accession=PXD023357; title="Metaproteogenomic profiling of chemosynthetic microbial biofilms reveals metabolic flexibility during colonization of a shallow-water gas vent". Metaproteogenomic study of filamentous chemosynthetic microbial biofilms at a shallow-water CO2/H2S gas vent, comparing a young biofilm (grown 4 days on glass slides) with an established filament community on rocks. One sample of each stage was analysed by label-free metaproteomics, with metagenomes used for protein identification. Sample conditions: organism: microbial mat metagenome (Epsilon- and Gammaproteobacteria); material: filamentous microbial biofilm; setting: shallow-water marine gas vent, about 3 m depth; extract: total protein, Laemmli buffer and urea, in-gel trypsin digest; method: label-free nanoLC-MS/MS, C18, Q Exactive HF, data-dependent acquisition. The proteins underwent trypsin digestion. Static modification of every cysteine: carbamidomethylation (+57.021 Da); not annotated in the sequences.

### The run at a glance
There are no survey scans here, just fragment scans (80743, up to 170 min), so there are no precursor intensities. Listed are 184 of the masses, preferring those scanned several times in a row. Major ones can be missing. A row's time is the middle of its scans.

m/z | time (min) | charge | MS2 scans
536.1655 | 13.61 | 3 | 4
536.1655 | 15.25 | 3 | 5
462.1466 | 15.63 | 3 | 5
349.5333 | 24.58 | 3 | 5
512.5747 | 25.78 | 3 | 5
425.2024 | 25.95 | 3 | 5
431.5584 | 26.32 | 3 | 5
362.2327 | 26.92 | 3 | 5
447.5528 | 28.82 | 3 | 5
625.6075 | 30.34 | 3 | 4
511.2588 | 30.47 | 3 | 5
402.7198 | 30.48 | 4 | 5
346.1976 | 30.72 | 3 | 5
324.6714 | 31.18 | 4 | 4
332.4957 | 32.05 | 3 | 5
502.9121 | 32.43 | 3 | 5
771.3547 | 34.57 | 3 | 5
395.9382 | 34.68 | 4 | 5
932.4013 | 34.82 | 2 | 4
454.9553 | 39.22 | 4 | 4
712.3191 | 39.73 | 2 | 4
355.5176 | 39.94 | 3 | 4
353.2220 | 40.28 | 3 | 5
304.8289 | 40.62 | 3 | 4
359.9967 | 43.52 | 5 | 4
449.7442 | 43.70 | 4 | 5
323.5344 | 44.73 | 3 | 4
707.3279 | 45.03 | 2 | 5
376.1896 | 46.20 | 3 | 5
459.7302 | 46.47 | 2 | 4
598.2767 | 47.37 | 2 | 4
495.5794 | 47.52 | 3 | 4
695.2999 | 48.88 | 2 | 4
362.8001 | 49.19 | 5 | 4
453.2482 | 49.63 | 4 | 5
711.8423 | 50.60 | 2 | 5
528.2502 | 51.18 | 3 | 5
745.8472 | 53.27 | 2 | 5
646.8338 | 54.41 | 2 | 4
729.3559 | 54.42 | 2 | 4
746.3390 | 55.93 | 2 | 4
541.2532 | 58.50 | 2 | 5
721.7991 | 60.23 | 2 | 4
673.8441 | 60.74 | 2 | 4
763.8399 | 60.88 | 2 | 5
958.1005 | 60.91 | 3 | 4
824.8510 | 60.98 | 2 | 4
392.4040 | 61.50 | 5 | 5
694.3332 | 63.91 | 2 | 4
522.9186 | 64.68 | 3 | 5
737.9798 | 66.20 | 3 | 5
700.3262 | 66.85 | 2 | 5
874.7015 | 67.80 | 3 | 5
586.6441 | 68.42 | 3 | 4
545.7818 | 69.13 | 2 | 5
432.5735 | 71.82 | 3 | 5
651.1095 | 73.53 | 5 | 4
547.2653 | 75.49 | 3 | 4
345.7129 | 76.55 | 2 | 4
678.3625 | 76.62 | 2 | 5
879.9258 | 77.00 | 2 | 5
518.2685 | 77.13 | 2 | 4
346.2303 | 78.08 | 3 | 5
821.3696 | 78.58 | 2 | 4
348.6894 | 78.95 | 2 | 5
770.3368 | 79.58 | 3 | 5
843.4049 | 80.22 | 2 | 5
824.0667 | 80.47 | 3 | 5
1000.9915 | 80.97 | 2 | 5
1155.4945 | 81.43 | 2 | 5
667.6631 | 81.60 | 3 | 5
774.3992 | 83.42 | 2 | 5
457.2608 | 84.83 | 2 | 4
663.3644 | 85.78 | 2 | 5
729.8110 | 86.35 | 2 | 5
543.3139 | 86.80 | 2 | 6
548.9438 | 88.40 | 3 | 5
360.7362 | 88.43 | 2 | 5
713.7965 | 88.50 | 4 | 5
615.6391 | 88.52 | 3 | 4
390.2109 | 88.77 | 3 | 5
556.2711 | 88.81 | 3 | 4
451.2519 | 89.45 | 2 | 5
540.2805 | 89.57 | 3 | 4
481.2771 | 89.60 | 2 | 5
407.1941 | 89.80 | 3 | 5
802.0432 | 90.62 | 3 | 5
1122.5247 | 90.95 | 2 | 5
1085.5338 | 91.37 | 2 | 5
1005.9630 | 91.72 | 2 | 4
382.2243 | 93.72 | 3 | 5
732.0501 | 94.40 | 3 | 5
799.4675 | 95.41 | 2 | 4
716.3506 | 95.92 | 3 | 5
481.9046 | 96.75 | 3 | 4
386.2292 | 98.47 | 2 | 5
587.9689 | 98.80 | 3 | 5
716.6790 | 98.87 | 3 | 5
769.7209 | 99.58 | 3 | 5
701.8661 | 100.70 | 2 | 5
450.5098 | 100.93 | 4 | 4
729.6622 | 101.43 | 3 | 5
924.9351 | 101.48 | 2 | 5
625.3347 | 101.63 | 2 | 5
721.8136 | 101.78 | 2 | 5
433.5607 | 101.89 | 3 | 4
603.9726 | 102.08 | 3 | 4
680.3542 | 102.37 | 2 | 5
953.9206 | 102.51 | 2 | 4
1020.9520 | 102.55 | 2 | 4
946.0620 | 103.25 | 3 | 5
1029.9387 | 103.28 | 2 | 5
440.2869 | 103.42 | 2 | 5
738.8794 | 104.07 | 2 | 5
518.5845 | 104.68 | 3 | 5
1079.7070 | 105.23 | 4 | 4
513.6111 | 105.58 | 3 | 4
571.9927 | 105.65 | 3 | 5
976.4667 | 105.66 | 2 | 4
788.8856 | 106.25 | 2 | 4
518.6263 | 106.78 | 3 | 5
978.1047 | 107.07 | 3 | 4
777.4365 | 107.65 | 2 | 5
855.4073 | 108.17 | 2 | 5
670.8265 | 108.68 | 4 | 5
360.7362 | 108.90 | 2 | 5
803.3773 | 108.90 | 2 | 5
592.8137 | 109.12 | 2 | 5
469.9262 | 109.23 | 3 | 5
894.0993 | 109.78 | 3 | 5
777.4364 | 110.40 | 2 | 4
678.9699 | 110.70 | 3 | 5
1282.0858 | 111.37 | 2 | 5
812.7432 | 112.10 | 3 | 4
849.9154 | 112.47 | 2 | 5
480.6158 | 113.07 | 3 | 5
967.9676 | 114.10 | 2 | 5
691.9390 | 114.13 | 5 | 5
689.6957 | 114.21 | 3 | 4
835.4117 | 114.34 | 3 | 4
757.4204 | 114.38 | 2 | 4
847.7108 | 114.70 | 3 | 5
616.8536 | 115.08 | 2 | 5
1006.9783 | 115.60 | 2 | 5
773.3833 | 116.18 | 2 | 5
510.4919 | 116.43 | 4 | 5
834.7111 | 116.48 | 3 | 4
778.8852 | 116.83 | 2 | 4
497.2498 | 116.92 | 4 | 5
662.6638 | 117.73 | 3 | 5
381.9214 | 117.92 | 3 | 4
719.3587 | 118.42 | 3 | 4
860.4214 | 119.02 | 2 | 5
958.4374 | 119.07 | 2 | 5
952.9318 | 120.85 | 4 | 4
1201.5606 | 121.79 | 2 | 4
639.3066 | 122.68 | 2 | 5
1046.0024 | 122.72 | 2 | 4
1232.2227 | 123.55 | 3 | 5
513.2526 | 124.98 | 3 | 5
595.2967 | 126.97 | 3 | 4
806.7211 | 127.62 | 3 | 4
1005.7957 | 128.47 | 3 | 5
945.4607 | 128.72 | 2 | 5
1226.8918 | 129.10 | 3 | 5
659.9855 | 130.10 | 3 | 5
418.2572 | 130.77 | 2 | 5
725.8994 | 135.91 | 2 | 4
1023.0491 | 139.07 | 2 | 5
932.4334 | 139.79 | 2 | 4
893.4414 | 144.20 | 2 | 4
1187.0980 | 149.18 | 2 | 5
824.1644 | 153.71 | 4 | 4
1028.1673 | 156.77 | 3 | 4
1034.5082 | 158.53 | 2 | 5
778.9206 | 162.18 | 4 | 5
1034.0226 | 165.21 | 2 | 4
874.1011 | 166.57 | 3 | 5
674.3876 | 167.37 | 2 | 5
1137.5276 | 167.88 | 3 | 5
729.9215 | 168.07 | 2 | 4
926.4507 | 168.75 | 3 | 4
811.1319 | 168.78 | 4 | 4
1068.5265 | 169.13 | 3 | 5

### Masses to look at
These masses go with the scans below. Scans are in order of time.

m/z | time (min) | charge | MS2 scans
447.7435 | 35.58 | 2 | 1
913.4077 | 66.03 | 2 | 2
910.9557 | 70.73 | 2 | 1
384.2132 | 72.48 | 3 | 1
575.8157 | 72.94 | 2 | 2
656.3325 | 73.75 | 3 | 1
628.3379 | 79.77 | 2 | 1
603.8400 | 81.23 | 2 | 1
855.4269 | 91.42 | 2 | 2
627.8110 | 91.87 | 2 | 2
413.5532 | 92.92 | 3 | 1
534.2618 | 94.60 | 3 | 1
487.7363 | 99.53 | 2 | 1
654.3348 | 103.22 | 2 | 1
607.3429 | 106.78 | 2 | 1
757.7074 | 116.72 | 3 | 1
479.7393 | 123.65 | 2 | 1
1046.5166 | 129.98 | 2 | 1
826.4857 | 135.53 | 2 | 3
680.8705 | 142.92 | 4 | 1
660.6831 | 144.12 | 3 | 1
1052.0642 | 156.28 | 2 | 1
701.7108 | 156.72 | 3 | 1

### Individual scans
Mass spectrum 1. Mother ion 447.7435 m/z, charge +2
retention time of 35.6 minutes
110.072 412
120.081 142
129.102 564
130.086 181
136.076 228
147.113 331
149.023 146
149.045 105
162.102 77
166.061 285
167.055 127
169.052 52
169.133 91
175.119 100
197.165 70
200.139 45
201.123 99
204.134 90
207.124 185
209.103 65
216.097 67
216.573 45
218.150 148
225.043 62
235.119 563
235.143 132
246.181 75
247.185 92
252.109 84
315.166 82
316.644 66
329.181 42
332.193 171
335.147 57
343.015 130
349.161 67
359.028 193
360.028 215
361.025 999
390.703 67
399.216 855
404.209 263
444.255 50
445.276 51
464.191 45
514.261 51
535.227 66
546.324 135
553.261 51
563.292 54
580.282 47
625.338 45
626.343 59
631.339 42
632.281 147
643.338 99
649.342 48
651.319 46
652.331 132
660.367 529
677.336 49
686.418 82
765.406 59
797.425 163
Possible peptides:
#1 PHNTLNAK 99%
Annotation: {"immonium H": 110.072, "y1-H2O": 129.102, "y1-NH3": 130.086, "y1": 147.113, "y2-H2O": 200.139, "y2-NH3": 201.123, "a2": 207.124, "int NT": 216.097, "y2": 218.150, "b2": 235.119, "int HN": 252.109, "y3-NH3": 315.166, "int NTL": 329.181, "y3": 332.193, "b3": 349.161, "y7-NH3++": 390.703, "y7++": 399.216, "y4": 445.276, "y5": 546.324, "b5": 563.292, "y6-NH3": 643.338, "a6": 649.342, "y6": 660.367, "b6": 677.336, "y7": 797.425}

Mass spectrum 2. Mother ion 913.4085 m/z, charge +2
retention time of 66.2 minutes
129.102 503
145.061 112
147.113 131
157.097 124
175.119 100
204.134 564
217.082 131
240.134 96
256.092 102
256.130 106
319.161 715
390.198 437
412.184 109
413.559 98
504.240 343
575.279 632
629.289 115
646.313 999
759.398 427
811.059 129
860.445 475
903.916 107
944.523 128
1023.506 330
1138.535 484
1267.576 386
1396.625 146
Possible peptides: no reliable match

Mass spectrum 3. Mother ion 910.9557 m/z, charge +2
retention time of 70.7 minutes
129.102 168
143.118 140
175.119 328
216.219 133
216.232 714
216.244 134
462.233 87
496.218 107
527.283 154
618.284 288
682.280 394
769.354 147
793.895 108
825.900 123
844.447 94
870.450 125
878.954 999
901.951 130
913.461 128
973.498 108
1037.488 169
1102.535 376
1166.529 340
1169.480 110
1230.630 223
Possible peptides: no peptide assigned

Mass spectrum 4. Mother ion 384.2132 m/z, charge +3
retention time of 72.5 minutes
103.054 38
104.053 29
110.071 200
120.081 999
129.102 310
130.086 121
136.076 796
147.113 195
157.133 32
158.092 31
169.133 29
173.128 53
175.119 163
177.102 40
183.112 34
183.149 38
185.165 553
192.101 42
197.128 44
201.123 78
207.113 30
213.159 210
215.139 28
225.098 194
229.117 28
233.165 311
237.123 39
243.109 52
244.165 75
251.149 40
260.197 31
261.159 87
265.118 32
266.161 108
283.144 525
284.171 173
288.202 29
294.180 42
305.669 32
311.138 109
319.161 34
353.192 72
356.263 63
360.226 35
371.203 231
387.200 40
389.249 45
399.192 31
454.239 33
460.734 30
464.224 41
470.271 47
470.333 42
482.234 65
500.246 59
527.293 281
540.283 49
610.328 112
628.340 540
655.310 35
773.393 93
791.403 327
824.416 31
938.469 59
Possible peptides:
#1 VLFYTGVSHK 99%
Annotation: {"immonium H": 110.071, "immonium F": 120.081, "y1-H2O": 129.102, "y1-NH3": 130.086, "immonium Y": 136.076, "y1": 147.113, "y3-H2O++": 177.102, "a2": 185.165, "b2": 213.159, "int SH": 225.098, "int LF-CO": 233.165, "int YT-CO": 237.123, "int LF": 261.159, "int YT": 265.118, "y2-H2O": 266.161, "int FY-CO": 283.144, "y2": 284.171, "y6-H2O++": 305.669, "int FY": 311.138, "y3-H2O": 353.192, "b3": 360.226, "y3": 371.203, "y7-H2O++": 387.200, "y8-H2O++": 460.734, "y4": 470.271, "y5": 527.293, "y6-H2O": 610.328, "y6": 628.340, "y7-H2O": 773.393, "y7": 791.403, "y8": 938.469}

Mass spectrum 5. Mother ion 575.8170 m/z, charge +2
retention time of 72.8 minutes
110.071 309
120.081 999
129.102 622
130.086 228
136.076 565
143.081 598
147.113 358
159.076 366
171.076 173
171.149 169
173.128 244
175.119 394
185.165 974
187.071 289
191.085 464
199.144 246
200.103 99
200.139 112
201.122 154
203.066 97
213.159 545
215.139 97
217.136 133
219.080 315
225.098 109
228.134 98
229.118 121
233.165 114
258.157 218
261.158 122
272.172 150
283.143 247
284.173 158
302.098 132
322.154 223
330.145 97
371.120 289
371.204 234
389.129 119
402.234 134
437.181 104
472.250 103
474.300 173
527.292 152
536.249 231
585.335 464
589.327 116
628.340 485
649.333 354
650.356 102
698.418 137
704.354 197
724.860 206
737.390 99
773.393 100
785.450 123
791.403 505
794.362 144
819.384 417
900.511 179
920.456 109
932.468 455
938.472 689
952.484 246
The same neutral mass as scan 4, in a different charge state and at about the same time. The peaks in common include scan 4's b2, y1, y2, y3, y5, y6, y7 and y8.
Possible peptides:
#1 VLFYTGVSHK 99%
Annotation: {"immonium H": 110.071, "immonium F": 120.081, "y1-H2O": 129.102, "y1-NH3": 130.086, "immonium Y": 136.076, "y1": 147.113, "a2": 185.165, "b2": 213.159, "y2": 284.173, "y3": 371.204, "y5": 527.292, "y6": 628.340, "y7-H2O": 773.393, "y7": 791.403, "y8-H2O": 920.456, "y8": 938.472}

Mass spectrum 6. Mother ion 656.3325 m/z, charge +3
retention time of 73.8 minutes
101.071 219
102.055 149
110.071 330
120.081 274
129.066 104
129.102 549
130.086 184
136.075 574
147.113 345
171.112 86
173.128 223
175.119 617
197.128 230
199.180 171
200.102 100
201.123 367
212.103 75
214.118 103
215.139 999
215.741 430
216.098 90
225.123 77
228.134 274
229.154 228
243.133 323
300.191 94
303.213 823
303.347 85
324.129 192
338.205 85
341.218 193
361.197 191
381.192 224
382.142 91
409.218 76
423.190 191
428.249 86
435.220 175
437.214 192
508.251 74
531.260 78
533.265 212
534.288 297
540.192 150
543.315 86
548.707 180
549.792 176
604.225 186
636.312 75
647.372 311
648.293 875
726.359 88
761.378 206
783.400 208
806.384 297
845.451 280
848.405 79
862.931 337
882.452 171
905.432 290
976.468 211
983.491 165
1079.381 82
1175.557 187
Possible peptides:
#1 ELLGEHIAQAGSLN[Deamidated]DDKR 99%
Annotation: {"immonium Q": 101.071, "a1": 102.055, "immonium H": 110.071, "int AG": 129.066, "int LG": 171.112, "int SL-CO": 173.128, "y1": 175.119, "int AQ": 200.102, "int SL": 201.123, "a2": 215.139, "int AGS": 216.098, "b2-H2O": 225.123, "b2": 243.133, "y2": 303.213, "int GEH": 324.129, "b3-H2O": 338.205, "y6++": 381.192, "int LGEH": 437.214, "y4": 533.265, "y12-NH3++": 636.312, "y5": 648.293, "y6": 761.378, "y15++": 806.384, "b8-H2O": 845.451, "y7": 848.405, "y16++": 862.931, "y8": 905.432, "y9": 976.468, "y11": 1175.557}

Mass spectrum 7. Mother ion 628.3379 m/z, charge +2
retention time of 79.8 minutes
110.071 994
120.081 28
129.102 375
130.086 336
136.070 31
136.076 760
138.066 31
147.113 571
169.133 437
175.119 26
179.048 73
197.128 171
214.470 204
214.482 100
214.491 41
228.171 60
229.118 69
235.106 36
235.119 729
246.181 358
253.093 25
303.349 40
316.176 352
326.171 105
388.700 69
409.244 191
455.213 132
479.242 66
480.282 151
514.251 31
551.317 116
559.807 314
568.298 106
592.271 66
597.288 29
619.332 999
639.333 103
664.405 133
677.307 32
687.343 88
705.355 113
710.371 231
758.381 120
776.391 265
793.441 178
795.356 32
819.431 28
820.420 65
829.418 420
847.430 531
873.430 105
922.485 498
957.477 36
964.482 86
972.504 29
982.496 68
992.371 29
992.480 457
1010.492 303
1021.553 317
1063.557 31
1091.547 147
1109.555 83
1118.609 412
Possible peptides:
#1 HPVEEIAAYVK 99%
Annotation: {"immonium H": 110.071, "y1-H2O": 129.102, "y1-NH3": 130.086, "immonium Y": 136.076, "y1": 147.113, "int PV-CO": 169.133, "int PV": 197.128, "y2-H2O": 228.171, "int VE": 229.118, "int AY": 235.106, "b2": 235.119, "y2": 246.181, "b3-H2O": 316.176, "int PVE": 326.171, "b7++": 388.700, "y3": 409.244, "int PVEE": 455.213, "y4": 480.282, "y5": 551.317, "y10++": 559.807, "int PVEEI": 568.298, "b5": 592.271, "precursor-H2O++": 619.332, "int PVEEIA": 639.333, "y6": 664.405, "b6-H2O": 687.343, "b6": 705.355, "b7-H2O": 758.381, "b7": 776.391, "y7": 793.441, "a8": 819.431, "b8-H2O": 829.418, "b8": 847.430, "y8": 922.485, "a9": 982.496, "b9-H2O": 992.480, "b9": 1010.492, "y9": 1021.553, "b10-H2O": 1091.547, "b10": 1109.555, "y10": 1118.609}

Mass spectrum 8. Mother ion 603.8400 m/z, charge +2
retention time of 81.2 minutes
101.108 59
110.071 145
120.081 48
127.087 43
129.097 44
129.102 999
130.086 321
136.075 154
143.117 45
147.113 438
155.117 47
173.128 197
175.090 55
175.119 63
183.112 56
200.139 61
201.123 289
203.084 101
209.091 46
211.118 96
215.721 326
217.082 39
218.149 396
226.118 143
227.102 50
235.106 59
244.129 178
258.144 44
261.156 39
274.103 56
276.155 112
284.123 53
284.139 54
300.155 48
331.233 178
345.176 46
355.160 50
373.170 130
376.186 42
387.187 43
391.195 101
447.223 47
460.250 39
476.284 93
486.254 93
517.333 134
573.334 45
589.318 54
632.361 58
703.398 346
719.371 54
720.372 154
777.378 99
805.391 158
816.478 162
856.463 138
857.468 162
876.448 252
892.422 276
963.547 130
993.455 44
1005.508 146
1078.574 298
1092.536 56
Possible peptides:
#1 KDFIADSVIAK 99%
Annotation: {"a1": 101.108, "immonium F": 120.081, "y1-H2O": 129.102, "y1-NH3": 130.086, "y1": 147.113, "y2-H2O": 200.139, "y2-NH3": 201.123, "y2": 218.149, "b2-H2O": 226.118, "b2-NH3": 227.102, "b2": 244.129, "int ADS": 274.103, "int IAD": 300.155, "y3": 331.233, "int ADSV": 373.170, "int DFI": 376.186, "int IADS": 387.187, "b3": 391.195, "int DFIA": 447.223, "y5": 517.333, "y6": 632.361, "y7": 703.398, "b7": 777.378, "y8": 816.478, "b8": 876.448, "y9": 963.547, "y10": 1078.574}

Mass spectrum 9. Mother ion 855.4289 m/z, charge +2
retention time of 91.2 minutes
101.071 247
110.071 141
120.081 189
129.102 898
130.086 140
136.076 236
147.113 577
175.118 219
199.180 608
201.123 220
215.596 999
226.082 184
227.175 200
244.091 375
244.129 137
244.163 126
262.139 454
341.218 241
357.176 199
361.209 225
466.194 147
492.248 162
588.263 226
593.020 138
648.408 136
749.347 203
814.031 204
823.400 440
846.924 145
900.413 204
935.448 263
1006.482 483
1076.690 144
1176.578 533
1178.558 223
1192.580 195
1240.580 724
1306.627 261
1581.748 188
Possible peptides:
#1 KFQNSVASVQEMVDK 99%
Annotation: {"immonium Q": 101.071, "immonium F": 120.081, "y1-H2O": 129.102, "y1-NH3": 130.086, "y1": 147.113, "y2-H2O": 244.129, "y2": 262.139, "int VQE": 357.176, "y3": 361.209, "y4": 492.248, "y6": 749.347, "y8": 935.448, "y9": 1006.482, "y11": 1192.580, "y12": 1306.627, "y14": 1581.748}
Probably mixed in: IINEPTAASLAYGM[Oxidation]DK (2+, m/z 855.42): b2 227.175, b3 341.218, y4 466.194, y8 900.413, y12 1240.580

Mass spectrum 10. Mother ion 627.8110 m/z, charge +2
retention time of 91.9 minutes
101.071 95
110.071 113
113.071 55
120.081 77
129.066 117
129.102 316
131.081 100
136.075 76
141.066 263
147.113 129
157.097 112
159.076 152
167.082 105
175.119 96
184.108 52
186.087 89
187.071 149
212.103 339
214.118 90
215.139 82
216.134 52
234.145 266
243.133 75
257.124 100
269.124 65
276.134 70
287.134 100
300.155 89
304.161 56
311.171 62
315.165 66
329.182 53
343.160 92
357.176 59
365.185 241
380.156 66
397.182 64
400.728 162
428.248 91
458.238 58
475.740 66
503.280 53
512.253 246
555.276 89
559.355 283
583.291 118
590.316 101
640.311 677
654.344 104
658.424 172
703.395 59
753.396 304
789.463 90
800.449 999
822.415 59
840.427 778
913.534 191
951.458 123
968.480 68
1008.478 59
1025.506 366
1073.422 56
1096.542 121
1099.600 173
Possible peptides:
#1 GTAGQSLGAFMSK 99%
Annotation: {"immonium Q": 101.071, "immonium F": 120.081, "int AG": 129.066, "y1-H2O": 129.102, "a2": 131.081, "b2-H2O": 141.066, "y1": 147.113, "b2": 159.076, "int GQ": 186.087, "b3-H2O": 212.103, "y2-H2O": 216.134, "y2": 234.145, "int AGQ": 257.124, "b4-H2O": 269.124, "int GAF": 276.134, "b4": 287.134, "int QSL-H2O": 311.171, "int QSL": 329.182, "y3": 365.185, "b5-H2O": 397.182, "y9-H2O++": 475.740, "y4": 512.253, "y5": 583.291, "y6": 640.311, "y7": 753.396, "y8-H2O": 822.415, "y8": 840.427, "y9-NH3": 951.458, "y9": 968.480, "y10-NH3": 1008.478, "y10": 1025.506, "y11": 1096.542}

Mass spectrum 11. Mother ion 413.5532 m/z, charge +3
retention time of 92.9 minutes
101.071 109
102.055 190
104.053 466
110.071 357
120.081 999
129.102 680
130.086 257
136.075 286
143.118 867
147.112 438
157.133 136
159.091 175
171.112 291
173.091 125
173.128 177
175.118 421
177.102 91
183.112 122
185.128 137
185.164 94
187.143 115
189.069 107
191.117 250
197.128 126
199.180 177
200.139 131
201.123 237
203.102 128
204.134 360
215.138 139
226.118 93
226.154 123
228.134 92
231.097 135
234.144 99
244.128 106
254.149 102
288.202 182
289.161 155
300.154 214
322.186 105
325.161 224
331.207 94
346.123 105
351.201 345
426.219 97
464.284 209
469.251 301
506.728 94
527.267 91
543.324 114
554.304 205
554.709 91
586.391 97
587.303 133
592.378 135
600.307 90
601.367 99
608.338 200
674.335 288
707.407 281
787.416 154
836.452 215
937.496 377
Possible peptides:
#1 MGLTEDKLFGK 99%
Annotation: {"immonium E": 102.055, "immonium M": 104.053, "immonium F": 120.081, "y1-H2O": 129.102, "y1-NH3": 130.086, "y1": 147.112, "b2": 189.069, "y2": 204.134, "int TED": 346.123, "y3": 351.201, "y4": 464.284, "y8++": 469.251, "y10++": 554.304, "y5": 592.378, "y6": 707.407, "y7": 836.452, "y8": 937.496}

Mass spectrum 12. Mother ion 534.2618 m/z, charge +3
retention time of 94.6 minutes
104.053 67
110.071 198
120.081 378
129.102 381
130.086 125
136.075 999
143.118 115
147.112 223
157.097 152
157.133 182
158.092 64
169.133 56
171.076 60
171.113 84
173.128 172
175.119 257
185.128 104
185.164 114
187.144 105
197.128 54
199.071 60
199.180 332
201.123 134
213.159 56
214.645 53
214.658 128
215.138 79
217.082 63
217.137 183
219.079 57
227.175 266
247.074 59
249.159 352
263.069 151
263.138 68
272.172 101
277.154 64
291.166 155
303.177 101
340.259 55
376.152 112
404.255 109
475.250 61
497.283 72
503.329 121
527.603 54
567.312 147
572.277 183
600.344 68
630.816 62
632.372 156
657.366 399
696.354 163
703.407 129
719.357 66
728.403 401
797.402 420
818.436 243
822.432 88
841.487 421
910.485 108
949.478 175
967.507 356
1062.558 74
Possible peptides:
#1 YLDM[Oxidation]IMDAEVTKR 99%
Annotation: {"immonium M": 104.053, "immonium Y": 136.075, "y1-NH3": 158.092, "y1": 175.119, "a2": 249.159, "b2": 277.154, "int LDM[Oxidation]": 376.152, "y4": 503.329, "y5": 632.372, "y6": 703.407, "y12++": 719.357, "y7": 818.436, "y8": 949.478, "y9": 1062.558}

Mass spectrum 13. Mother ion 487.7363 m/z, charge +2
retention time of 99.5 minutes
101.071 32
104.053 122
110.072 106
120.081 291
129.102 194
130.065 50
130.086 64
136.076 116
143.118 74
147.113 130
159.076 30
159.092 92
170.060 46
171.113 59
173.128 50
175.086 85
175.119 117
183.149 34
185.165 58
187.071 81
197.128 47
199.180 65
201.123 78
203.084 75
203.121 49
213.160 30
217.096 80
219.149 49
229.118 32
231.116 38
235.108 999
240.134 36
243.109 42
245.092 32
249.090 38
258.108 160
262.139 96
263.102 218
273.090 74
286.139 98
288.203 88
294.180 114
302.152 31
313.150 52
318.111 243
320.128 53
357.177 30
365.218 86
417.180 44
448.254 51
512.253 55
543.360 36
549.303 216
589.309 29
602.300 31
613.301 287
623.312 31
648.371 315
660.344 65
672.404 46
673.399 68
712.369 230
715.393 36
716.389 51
Possible peptides:
#1 DFVTM[Oxidation]AFK 99%
Annotation: {"immonium M": 104.053, "immonium F": 120.081, "y1-H2O": 129.102, "y1-NH3": 130.086, "y1": 147.113, "int VT-CO": 173.128, "int VT": 201.123, "a2": 235.108, "b2-H2O": 245.092, "int TM[Oxidation]": 249.090, "b2": 263.102, "y2": 294.180, "int TM[Oxidation]A": 320.128, "y3": 365.218, "y4-CH4SO": 448.254, "y4": 512.253, "y5-CH4SO": 549.303, "y5": 613.301, "y6-CH4SO": 648.371, "y6": 712.369}

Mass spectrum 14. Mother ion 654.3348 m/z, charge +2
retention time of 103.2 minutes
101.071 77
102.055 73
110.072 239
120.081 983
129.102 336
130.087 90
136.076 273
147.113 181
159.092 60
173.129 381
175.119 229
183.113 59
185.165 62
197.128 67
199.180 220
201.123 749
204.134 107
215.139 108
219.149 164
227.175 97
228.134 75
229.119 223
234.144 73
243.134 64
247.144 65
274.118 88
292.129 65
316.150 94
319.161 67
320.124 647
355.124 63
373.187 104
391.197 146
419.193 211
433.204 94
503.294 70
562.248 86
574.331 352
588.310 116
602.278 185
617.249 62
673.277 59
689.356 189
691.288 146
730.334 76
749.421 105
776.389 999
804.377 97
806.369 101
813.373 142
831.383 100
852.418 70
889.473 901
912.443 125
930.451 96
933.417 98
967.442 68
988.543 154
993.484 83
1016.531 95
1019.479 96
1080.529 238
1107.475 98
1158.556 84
Possible peptides:
#1 GDFVISDATLNR 99%
Annotation: {"immonium F": 120.081, "int IS-CO": 173.129, "y1": 175.119, "int IS-H2O": 183.113, "int TL-H2O": 197.128, "int IS": 201.123, "int TL": 215.139, "int FV-CO": 219.149, "int LN": 228.134, "int FV": 247.144, "a3": 292.129, "int ISD": 316.150, "b3": 320.124, "a4": 391.197, "b4": 419.193, "y4": 503.294, "y5": 574.331, "y6": 689.356, "y7": 776.389, "y8": 889.473, "y9": 988.543}

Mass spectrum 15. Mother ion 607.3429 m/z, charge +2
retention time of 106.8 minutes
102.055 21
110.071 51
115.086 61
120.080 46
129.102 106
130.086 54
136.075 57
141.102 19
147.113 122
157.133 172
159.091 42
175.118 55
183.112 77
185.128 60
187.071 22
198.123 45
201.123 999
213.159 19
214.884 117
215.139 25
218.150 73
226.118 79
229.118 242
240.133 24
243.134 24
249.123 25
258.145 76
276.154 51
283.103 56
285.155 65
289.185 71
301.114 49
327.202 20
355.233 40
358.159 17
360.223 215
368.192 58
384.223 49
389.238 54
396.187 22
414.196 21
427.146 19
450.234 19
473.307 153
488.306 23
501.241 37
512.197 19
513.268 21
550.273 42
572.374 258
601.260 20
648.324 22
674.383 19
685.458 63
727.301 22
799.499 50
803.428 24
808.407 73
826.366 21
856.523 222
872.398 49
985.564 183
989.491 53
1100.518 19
Possible peptides: no peptide assigned

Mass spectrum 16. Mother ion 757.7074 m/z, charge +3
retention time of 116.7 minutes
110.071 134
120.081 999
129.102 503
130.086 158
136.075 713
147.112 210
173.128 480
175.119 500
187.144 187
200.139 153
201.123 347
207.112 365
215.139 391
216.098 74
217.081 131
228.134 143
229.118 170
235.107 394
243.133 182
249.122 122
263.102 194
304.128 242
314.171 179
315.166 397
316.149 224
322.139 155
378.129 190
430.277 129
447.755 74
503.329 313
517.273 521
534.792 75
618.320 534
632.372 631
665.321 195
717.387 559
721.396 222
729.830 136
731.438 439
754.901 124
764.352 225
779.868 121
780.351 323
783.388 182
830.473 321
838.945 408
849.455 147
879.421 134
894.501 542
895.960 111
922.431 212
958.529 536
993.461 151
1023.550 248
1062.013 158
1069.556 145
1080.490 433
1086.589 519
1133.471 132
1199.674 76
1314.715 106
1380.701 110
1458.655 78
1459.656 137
Possible peptides:
#1 FDDTNPAKEEVEYVESIKR as its M+2 isotope 99%
Annotation: {"immonium F": 120.081, "immonium Y": 136.075, "y1": 175.119, "y3-NH3++": 200.139, "a2": 235.107, "b2": 263.102, "int VES": 316.149, "b3": 378.129, "y7++": 447.755, "y4": 503.329, "y5": 632.372, "y6": 731.438, "y12++": 754.901, "y14++": 838.945, "y7": 894.501, "y15++": 895.960, "y8": 1023.550, "y11": 1380.701}

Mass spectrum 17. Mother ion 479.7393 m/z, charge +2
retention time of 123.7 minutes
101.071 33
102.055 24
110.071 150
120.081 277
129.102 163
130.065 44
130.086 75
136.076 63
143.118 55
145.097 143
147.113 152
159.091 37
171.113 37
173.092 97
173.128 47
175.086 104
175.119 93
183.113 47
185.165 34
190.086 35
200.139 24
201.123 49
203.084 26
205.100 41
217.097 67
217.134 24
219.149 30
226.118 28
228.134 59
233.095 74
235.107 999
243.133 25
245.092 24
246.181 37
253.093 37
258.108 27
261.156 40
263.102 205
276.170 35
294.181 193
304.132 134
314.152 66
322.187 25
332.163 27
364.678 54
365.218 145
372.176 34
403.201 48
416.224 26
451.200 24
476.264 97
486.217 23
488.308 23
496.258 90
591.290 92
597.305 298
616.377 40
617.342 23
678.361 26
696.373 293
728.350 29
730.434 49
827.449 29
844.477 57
Relative to scan 13, the neutral mass is about 15.99 Da lighter. Shared peaks include that scan's b2, y1, y2 and y3. Moved by the same mass: scan 13's y4 to 496.258, y5 to 597.305, y6 to 696.373.
Possible peptides:
#1 DFVTMAFK 99%
Annotation: {"immonium F": 120.081, "y1-H2O": 129.102, "y1-NH3": 130.086, "y1": 147.113, "int VT-CO": 173.128, "int VT-H2O": 183.113, "int VT": 201.123, "int MA": 203.084, "int TM-CO": 205.100, "int TM": 233.095, "a2": 235.107, "b2-H2O": 245.092, "b2": 263.102, "y2-H2O": 276.170, "y2": 294.181, "int TMA": 304.132, "int VTM-H2O": 314.152, "int VTM": 332.163, "y3": 365.218, "int VTMA": 403.201, "int TMAF": 451.200, "y4": 496.258, "y5": 597.305, "y6-H2O": 678.361, "y6": 696.373}

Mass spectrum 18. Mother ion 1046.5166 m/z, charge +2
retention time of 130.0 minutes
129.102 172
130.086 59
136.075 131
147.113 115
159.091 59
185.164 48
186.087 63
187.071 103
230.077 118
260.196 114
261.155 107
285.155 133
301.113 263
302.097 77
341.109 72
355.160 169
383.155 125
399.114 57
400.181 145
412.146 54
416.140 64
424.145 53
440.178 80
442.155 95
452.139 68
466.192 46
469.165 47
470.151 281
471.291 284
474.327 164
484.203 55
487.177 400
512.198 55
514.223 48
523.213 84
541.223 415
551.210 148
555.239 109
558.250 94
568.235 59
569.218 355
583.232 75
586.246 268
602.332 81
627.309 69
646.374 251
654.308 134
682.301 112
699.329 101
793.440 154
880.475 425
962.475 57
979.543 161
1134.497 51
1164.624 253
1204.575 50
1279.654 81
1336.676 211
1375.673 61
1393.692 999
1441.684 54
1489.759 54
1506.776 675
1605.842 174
Possible peptides:
#1 GEDNAVIGGDGQVSFGDTILK 99%
Annotation: {"y1-H2O": 129.102, "y1-NH3": 130.086, "y1": 147.113, "int NA": 186.087, "b2": 187.071, "int DN": 230.077, "y2": 260.196, "int NAV": 285.155, "int DNA": 301.113, "b3": 302.097, "b4-NH3": 399.114, "int DNAV": 400.181, "b4": 416.140, "b5-H2O": 469.165, "b5-NH3": 470.151, "y4": 474.327, "b5": 487.177, "a6": 558.250, "b6-H2O": 568.235, "b6-NH3": 569.218, "b6": 586.246, "y6": 646.374, "b7-NH3": 682.301, "b7": 699.329, "y7": 793.440, "y8": 880.475, "y9": 979.543, "y11": 1164.624, "y12": 1279.654, "y13": 1336.676, "y14-H2O": 1375.673, "y14": 1393.692, "y15-NH3": 1489.759, "y15": 1506.776, "y16": 1605.842}

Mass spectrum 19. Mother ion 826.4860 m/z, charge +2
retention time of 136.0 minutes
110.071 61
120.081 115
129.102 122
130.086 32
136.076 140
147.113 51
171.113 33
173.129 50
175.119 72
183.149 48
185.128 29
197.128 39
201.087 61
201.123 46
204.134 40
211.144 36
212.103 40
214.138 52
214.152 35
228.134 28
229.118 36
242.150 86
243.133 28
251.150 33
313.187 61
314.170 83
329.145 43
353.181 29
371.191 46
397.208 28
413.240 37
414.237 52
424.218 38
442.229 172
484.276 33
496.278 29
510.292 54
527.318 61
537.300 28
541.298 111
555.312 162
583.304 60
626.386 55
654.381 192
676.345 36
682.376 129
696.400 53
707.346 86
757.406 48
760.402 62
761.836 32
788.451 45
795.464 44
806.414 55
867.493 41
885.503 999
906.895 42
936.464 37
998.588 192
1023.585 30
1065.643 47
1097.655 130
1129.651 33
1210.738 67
Possible peptides: no peptide assigned

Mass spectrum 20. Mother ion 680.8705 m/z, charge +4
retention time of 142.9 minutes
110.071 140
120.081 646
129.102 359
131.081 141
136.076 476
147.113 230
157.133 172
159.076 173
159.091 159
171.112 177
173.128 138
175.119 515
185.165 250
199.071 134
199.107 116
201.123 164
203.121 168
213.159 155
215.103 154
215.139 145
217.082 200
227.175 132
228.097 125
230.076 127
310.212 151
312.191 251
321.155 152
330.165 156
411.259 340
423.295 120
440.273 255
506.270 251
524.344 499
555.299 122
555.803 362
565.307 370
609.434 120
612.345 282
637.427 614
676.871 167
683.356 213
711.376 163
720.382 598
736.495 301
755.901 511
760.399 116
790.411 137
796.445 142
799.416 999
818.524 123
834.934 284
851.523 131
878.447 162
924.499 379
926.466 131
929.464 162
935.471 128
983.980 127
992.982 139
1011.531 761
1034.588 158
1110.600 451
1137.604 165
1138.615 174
Possible peptides:
#1 TPLVILVN[Deamidated]GGSASASEIVSGALQDHKR 90%
Annotation: {"immonium H": 110.071, "int SA-CO": 131.081, "int SA": 159.076, "a2": 171.112, "y1": 175.119, "int LV-CO": 185.165, "int SE-H2O": 199.071, "b2": 199.107, "int LV": 213.159, "int VN[Deamidated]": 215.103, "int SE": 217.082, "int IL": 227.175, "int N[Deamidated]GG": 230.076, "int PLV": 310.212, "b3": 312.191, "int SEI": 330.165, "b4": 411.259, "int PLVI": 423.295, "y3": 440.273, "y9++": 506.270, "b5": 524.344, "y4": 555.299, "y10++": 555.803, "a6": 609.434, "y11++": 612.345, "b6": 637.427, "y12++": 676.871, "y5": 683.356, "y13-H2O++": 711.376, "y13++": 720.382, "b7": 736.495, "y14++": 755.901, "y15-H2O++": 790.411, "y6": 796.445, "y15++": 799.416, "y16++": 834.934, "b8": 851.523, "y17++": 878.447, "y8": 924.499, "y19-H2O++": 926.466, "y19++": 935.471, "y20-H2O++": 983.980, "y20++": 992.982, "y9": 1011.531, "b11-H2O": 1034.588, "y10": 1110.600}

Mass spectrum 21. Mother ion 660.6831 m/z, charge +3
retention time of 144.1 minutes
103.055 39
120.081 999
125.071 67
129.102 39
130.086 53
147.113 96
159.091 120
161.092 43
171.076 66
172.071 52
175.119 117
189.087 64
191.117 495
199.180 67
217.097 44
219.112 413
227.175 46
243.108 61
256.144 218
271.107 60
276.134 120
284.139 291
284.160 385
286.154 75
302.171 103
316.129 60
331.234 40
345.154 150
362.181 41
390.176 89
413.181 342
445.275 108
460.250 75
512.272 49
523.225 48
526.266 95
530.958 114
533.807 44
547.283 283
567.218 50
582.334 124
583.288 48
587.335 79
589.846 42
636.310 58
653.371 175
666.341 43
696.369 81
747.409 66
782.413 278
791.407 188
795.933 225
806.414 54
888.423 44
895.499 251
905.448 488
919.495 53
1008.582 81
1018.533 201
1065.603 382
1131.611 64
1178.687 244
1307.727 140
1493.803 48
Possible peptides:
#1 FAGNPWELGLIEAHNALK 99%
Annotation: {"immonium F": 120.081, "y1-H2O": 129.102, "y1-NH3": 130.086, "y1": 147.113, "immonium W": 159.091, "int GN": 172.071, "a2": 191.117, "int LI-CO": 199.180, "b2": 219.112, "int LI": 227.175, "int AGN": 243.108, "int PW-CO": 256.144, "b3": 276.134, "int PW": 284.139, "int WE": 316.129, "y3": 331.234, "a4": 362.181, "b4": 390.176, "int PWE": 413.181, "y4": 445.275, "int PWEL": 526.266, "y5": 582.334, "int PWELG": 583.288, "y11++": 589.846, "y6": 653.371, "int PWELGL": 696.369, "y13++": 747.409, "y7": 782.413, "y14++": 795.933, "y8": 895.499, "y9": 1008.582, "y10": 1065.603, "y11": 1178.687, "y12": 1307.727, "y13": 1493.803}

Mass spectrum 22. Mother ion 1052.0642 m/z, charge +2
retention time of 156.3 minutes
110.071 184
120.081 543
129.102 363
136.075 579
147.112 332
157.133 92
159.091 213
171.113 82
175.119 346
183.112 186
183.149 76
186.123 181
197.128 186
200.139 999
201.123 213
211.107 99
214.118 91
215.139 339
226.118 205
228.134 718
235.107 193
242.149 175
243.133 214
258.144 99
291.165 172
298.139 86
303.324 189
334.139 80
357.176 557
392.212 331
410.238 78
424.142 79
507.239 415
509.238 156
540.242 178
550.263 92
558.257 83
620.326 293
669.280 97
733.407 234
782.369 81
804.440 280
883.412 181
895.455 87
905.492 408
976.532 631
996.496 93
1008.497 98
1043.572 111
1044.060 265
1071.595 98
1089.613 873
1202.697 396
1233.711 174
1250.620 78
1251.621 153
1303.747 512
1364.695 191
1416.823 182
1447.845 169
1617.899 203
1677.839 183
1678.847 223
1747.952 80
Possible peptides:
#1 NIEEGGSLTIIATALIDTGSK 99%
Annotation: {"y1-H2O": 129.102, "y1": 147.112, "int SL-H2O": 183.112, "int LT-H2O": 197.128, "a2": 200.139, "int SL": 201.123, "b2-NH3": 211.107, "int LT": 215.139, "b2": 228.134, "int IE": 243.133, "int GSL": 258.144, "y3": 291.165, "b3": 357.176, "y4": 392.212, "y5": 507.239, "y6": 620.326, "b7-H2O": 669.280, "y7": 733.407, "b8-H2O": 782.369, "y8": 804.440, "b9-H2O": 883.412, "y9": 905.492, "y10": 976.532, "b10-H2O": 996.496, "y11-H2O": 1071.595, "y11": 1089.613, "y12": 1202.697, "y13": 1303.747, "y14": 1416.823, "y17": 1617.899}

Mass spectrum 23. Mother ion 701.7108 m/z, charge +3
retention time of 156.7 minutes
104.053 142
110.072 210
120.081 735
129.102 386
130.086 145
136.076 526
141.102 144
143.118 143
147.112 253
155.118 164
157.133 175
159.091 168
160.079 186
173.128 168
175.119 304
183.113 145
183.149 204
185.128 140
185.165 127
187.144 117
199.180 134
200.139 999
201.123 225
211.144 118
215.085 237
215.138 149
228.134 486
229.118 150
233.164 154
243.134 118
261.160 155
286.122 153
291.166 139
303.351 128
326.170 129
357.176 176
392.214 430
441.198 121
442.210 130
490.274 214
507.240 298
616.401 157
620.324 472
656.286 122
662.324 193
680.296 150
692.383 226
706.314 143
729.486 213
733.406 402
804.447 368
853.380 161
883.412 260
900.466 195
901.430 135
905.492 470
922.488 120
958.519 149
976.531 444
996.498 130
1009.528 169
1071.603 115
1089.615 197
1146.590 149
The same neutral mass as scan 22, at another charge and at about the same time. Recurring here: that scan's y4, y5, y6, y7, y8, y9, y10 and y11.
Possible peptides:
#1 NIEEGGSLTIIATALIDTGSK 99%
Annotation: {"y1-H2O": 129.102, "y1-NH3": 130.086, "y1": 147.112, "int IA-CO": 157.133, "int SL-CO": 173.128, "int SL-H2O": 183.113, "int IA": 185.128, "int LT-CO": 187.144, "a2": 200.139, "int SL": 201.123, "int LT": 215.138, "b2": 228.134, "int ID": 229.118, "int IE": 243.134, "y3": 291.166, "b3": 357.176, "y4": 392.214, "y5": 507.240, "y6": 620.324, "y7": 733.406, "y8": 804.447, "b9-H2O": 883.412, "b9": 901.430, "y9": 905.492, "y10-H2O": 958.519, "y10": 976.531, "b10-H2O": 996.498, "y11-H2O": 1071.603, "y11": 1089.615}

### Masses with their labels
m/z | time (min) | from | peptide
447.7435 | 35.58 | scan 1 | PHNTLNAK
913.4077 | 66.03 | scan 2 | unknown
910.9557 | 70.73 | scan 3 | unknown
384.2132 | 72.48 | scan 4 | VLFYTGVSHK
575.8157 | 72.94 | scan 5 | VLFYTGVSHK
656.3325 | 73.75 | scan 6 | ELLGEHIAQAGSLN[Deamidated]DDKR
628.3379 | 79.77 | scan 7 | HPVEEIAAYVK
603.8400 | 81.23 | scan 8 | KDFIADSVIAK
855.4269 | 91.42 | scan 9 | KFQNSVASVQEMVDK
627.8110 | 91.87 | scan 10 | GTAGQSLGAFMSK
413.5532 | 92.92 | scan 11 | MGLTEDKLFGK
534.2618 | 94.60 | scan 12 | YLDM[Oxidation]IMDAEVTKR
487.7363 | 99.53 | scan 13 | DFVTM[Oxidation]AFK
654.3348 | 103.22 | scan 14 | GDFVISDATLNR
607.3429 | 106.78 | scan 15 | unknown
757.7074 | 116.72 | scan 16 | FDDTNPAKEEVEYVESIKR as its M+2 isotope
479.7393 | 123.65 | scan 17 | DFVTMAFK
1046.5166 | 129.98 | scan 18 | GEDNAVIGGDGQVSFGDTILK
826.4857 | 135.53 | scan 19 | unknown
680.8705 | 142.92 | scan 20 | TPLVILVN[Deamidated]GGSASASEIVSGALQDHKR
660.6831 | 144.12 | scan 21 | FAGNPWELGLIEAHNALK
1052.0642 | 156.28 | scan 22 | NIEEGGSLTIIATALIDTGSK
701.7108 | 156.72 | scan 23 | NIEEGGSLTIIATALIDTGSK